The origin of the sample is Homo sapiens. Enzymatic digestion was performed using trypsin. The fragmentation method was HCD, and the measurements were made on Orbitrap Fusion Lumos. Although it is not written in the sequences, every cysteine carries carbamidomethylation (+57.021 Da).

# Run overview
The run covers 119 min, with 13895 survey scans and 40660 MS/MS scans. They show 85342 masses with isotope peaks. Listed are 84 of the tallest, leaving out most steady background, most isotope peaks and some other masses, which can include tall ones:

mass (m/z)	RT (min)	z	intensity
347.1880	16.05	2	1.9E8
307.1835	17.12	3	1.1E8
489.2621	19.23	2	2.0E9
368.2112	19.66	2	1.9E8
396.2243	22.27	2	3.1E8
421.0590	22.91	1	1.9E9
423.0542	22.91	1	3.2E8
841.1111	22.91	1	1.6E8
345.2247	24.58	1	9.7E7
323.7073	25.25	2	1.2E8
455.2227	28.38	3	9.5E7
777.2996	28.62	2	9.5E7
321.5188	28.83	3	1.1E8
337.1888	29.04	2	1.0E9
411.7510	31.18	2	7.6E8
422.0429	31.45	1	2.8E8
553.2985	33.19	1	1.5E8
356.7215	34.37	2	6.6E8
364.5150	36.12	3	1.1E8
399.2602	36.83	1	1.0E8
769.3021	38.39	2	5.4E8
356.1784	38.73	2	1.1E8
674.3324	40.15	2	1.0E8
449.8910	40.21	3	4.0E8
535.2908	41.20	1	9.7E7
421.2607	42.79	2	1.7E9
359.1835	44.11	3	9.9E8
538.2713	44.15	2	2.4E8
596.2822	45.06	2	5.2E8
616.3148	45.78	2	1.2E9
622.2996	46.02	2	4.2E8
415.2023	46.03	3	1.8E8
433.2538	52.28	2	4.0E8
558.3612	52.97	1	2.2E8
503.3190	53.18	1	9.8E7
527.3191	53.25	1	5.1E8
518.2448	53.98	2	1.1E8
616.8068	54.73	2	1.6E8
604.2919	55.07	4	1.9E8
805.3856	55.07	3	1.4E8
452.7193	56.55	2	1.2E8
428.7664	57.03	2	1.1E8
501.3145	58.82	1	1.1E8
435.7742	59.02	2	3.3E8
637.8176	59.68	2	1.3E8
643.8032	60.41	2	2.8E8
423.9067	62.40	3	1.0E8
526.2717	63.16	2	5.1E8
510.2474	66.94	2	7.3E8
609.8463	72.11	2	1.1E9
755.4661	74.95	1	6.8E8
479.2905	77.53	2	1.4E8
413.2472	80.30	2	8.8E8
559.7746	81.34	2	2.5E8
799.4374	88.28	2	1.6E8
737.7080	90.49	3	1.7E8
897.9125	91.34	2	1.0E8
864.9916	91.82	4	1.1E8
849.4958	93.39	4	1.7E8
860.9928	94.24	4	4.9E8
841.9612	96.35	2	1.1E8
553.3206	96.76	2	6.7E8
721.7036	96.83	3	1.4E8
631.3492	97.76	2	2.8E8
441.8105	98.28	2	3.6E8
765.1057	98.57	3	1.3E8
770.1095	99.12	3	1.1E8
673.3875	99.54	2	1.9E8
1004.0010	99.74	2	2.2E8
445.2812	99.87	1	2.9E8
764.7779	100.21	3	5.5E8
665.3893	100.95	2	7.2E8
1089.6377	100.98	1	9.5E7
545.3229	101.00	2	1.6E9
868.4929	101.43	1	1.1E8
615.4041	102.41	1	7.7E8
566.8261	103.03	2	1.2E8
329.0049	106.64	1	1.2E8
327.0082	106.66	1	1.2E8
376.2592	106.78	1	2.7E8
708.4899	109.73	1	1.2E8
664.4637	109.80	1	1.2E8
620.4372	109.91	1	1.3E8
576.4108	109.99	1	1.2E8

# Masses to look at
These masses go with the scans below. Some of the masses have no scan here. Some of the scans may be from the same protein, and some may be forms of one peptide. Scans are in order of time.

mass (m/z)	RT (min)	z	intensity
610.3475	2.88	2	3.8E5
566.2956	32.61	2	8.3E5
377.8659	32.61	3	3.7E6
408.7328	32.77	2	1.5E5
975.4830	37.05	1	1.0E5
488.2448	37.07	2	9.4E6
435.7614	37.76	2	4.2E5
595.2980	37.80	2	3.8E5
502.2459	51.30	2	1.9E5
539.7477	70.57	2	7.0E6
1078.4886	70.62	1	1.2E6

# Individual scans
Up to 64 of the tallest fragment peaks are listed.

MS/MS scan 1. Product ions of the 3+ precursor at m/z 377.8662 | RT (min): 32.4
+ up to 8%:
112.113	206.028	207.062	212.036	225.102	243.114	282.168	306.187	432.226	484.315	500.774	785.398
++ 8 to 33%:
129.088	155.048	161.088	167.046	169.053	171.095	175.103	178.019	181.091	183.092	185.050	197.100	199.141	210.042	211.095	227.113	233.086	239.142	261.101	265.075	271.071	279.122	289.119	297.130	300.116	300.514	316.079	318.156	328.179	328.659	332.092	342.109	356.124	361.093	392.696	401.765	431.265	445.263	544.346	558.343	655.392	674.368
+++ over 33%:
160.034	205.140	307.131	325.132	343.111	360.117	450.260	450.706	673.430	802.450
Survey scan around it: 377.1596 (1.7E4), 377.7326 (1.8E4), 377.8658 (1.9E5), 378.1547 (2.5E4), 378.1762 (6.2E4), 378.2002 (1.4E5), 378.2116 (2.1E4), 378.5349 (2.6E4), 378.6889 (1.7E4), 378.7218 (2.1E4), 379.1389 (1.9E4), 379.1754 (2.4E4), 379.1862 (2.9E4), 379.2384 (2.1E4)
Interpretation: MTPEELQKR
Reliability: 90%
Peak assignments: {"y3": 431.265, "y4": 544.346, "y6": 802.450, "y7^2+": 450.260, "y8^2+": 500.774, "y5-18": 655.392, "y6-17": 785.398}

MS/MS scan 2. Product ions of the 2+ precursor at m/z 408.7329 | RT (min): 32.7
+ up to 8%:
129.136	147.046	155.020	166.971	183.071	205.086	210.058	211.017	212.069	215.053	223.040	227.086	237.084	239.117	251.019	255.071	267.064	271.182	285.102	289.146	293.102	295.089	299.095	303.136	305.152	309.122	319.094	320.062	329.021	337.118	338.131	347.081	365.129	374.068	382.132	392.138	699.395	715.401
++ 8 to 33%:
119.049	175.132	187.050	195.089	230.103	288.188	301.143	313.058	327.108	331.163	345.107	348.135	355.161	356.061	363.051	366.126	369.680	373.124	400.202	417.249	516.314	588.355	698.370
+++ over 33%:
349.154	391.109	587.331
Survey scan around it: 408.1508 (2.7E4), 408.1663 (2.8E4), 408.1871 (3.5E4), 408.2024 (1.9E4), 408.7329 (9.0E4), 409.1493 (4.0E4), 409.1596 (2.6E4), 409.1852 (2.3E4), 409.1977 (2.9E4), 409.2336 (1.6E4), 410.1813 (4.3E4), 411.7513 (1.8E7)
Interpretation: TQAVELR
Reliability: 99%
Peak assignments: {"y2": 288.188, "y3": 417.249, "y4": 516.314, "y5": 587.331, "y6": 715.401, "b2": 230.103, "b3": 301.143, "b4": 400.202, "y2-17": 271.182, "y6-17": 698.370}

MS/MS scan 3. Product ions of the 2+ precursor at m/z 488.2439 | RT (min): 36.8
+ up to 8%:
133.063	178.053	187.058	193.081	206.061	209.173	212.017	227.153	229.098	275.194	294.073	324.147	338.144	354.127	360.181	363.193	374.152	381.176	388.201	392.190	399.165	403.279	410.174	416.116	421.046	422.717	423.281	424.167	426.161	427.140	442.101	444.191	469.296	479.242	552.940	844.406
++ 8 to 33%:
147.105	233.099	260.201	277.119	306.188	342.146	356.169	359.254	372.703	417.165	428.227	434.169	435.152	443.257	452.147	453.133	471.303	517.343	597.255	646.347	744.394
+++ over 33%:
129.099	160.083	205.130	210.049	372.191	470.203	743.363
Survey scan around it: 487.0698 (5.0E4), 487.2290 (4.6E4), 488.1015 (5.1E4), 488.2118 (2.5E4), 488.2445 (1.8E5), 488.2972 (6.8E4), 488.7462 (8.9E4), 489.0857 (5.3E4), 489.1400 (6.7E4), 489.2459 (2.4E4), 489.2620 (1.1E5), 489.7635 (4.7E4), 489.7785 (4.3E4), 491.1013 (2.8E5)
Interpretation: MTPEELQK
Reliability: 90%
Peak assignments: {"y5": 646.347, "y6^2+": 372.191, "y7^2+": 422.717, "b2": 233.099, "y1-18": 129.099, "y6-18^2+": 363.193, "prec-18^2+": 479.242}

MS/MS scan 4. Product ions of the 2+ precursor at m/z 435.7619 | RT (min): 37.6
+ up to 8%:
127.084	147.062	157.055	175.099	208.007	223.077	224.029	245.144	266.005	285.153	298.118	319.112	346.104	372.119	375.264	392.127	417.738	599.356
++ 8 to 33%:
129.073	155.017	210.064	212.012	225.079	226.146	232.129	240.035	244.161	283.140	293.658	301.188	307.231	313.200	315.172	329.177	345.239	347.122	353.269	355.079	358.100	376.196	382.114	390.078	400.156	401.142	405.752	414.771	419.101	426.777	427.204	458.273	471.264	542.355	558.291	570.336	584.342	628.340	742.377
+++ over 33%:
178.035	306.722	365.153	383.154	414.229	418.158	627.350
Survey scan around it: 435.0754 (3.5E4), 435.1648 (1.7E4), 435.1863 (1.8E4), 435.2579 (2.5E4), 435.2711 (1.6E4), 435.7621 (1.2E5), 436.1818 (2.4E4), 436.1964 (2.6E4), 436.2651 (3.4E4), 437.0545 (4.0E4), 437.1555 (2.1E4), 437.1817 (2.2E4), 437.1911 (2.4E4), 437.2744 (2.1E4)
Interpretation: (carb)-IRGTVGPK
Reliability: 55%
Peak assignments: {"y2": 244.161, "y3": 301.188, "b2": 313.200, "b4": 471.264, "b5": 570.336, "b6": 627.350, "a6": 599.356}

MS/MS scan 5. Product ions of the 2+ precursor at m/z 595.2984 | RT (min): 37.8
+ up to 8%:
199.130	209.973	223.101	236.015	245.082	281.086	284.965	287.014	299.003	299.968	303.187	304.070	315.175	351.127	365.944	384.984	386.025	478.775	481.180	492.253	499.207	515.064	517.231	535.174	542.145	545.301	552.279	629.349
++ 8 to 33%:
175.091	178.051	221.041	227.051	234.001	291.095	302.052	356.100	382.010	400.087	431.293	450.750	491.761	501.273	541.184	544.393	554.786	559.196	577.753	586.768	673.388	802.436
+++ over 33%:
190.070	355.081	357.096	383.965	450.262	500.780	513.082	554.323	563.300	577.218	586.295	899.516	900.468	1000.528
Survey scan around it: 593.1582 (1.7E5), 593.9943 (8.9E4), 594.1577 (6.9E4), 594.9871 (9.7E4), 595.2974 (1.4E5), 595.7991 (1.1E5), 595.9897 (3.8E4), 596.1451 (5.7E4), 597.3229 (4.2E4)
Relative to scan 1, this peptide measures about 58.01 Da heavier. Shared peaks include that scan's y6, y7^2+ and y8^2+.
Interpretation: (ac)-M(ox)TPEELQKR
Reliability: 98%
Peak assignments: {"y5": 673.388, "y6": 802.436, "y7": 899.516, "y7^2+": 450.262, "y8": 1000.528, "y8^2+": 500.780, "b2": 291.095, "y8-18^2+": 491.761, "y8-17^2+": 492.253, "prec-64^2+": 563.300, "prec-18^2+": 586.295, "prec-17^2+": 586.768, "y8^2+ M+1": 501.273}

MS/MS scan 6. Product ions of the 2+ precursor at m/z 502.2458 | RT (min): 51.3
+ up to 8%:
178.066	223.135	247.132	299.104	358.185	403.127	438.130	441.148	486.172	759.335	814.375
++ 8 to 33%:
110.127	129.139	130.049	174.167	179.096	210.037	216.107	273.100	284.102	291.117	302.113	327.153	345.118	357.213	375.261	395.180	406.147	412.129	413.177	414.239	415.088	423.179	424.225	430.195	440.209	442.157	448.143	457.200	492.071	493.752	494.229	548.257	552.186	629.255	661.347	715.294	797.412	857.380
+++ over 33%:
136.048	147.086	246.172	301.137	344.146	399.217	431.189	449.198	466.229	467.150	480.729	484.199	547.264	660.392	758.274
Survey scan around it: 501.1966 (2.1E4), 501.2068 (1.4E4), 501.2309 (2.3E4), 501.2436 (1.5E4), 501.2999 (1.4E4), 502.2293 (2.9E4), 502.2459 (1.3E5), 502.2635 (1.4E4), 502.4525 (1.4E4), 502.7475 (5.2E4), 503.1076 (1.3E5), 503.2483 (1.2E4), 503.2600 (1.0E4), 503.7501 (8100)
Interpretation: (carb)-YHIGDEVK
Reliability: 85%
Peak assignments: {"y2": 246.172, "y5": 547.264, "y7": 797.412, "y7^2+": 399.217, "b2": 344.146, "b5": 629.255, "b7": 857.380, "y3-18": 357.213, "y3-17": 358.185, "prec-17^2+": 493.752}

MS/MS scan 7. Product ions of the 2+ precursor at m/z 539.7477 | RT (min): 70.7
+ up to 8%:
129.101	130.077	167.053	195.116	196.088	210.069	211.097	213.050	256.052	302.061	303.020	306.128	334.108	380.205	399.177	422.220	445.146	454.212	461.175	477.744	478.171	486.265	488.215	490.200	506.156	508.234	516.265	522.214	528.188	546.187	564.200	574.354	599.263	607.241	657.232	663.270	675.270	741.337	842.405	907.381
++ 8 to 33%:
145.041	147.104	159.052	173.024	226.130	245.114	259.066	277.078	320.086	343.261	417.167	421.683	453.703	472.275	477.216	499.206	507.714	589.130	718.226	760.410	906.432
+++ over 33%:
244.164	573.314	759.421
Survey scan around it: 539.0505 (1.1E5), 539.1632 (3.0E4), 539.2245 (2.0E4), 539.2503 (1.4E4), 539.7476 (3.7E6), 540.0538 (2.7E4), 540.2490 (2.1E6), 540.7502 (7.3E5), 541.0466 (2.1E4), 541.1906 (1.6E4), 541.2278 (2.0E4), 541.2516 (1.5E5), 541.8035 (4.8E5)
Interpretation: (carb)-EM(ox)WTEVPK
Reliability: 90%
Peak assignments: {"y2": 244.164, "y4": 472.275, "y5": 573.314, "y6": 759.421, "y6^2+": 380.205, "y7": 906.432, "y7^2+": 453.703, "b2": 320.086, "b3": 506.156, "b4": 607.241, "y1-18": 129.101, "b5-18": 718.226, "a3": 478.171, "internal-M(ox)WTE": 564.200, "y7^2+ M+1": 454.212}

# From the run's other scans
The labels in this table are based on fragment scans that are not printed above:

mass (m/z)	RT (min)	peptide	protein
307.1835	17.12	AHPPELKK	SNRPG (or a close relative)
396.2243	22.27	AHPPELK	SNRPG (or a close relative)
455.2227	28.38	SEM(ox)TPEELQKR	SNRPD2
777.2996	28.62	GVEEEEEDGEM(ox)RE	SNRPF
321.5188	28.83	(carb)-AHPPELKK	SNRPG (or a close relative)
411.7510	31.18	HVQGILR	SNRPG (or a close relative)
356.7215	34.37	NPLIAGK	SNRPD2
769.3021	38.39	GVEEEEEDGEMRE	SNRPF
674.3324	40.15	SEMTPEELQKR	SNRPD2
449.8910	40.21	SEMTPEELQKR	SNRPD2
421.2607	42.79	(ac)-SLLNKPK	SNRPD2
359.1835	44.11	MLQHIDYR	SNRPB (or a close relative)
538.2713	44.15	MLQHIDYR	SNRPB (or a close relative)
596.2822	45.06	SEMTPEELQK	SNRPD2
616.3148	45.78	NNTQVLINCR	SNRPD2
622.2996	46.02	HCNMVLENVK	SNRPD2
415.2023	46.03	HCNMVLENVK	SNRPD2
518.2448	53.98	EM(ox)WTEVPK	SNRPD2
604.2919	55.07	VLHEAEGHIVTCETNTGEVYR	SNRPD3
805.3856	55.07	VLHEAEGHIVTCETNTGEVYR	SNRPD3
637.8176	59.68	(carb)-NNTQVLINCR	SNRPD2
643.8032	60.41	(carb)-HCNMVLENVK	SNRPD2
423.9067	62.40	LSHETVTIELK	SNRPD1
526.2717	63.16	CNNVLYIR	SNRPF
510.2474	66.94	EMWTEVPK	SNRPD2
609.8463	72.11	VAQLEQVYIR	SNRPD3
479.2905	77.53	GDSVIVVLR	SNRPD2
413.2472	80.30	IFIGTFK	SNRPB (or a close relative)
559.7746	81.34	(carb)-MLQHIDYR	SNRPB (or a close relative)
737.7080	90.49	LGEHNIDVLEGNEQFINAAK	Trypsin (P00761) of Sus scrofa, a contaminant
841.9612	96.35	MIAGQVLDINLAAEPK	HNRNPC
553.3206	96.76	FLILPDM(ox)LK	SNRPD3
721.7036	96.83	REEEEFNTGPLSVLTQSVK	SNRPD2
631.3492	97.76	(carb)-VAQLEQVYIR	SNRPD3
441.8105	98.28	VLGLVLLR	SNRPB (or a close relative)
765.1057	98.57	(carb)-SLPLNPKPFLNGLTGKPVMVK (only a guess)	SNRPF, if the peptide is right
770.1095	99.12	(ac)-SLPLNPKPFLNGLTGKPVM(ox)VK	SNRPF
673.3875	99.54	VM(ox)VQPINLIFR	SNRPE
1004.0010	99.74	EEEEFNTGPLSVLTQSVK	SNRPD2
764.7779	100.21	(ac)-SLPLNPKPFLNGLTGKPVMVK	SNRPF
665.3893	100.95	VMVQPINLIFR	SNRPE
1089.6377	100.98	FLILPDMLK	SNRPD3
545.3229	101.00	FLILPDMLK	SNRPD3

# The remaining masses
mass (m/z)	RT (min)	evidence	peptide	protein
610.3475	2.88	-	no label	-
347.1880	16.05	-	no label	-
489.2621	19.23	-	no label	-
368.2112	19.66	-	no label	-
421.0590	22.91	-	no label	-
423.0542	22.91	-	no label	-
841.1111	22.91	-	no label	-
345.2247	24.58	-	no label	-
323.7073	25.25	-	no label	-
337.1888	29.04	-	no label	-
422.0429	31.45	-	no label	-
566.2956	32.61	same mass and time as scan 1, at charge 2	MTPEELQKR	SNRPD2
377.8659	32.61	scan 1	MTPEELQKR	SNRPD2
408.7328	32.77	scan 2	TQAVELR	HELZ2
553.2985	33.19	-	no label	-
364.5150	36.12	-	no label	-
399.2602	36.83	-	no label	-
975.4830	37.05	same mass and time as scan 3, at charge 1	MTPEELQK	SNRPD2
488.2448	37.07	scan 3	MTPEELQK	SNRPD2
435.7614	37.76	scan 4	(carb)-IRGTVGPK (uncertain)	HNRNPUL1, if the peptide is right
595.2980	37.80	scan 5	(ac)-M(ox)TPEELQKR	SNRPD2
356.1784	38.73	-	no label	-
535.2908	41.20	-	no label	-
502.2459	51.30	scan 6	(carb)-YHIGDEVK	PDCD11
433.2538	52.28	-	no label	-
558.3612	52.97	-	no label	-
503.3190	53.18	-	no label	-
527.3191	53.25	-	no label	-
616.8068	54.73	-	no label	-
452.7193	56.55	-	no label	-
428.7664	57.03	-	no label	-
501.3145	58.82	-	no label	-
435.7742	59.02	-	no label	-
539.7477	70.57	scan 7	(carb)-EM(ox)WTEVPK	SNRPD2
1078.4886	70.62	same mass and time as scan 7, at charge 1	(carb)-EM(ox)WTEVPK	SNRPD2
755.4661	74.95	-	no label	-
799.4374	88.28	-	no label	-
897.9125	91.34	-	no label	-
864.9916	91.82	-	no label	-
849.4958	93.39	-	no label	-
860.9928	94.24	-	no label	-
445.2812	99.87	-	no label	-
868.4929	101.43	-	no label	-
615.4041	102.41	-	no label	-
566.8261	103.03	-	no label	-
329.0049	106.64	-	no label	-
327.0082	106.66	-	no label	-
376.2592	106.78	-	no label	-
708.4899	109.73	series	probably an ethoxylated polymer, in a series with steps of C2H4O	-
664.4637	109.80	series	probably an ethoxylated polymer, in a series with steps of C2H4O	-
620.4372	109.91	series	probably an ethoxylated polymer, in a series with steps of C2H4O	-
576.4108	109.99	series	probably an ethoxylated polymer, in a series with steps of C2H4O	-

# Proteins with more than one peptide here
- Scans 1, 3, 5 and 7: 3 peptides of Small nuclear ribonucleoprotein Sm D2 (SNRPD2, P62316). These scans cover residues 11-19 and 72-79 of its 118 residues.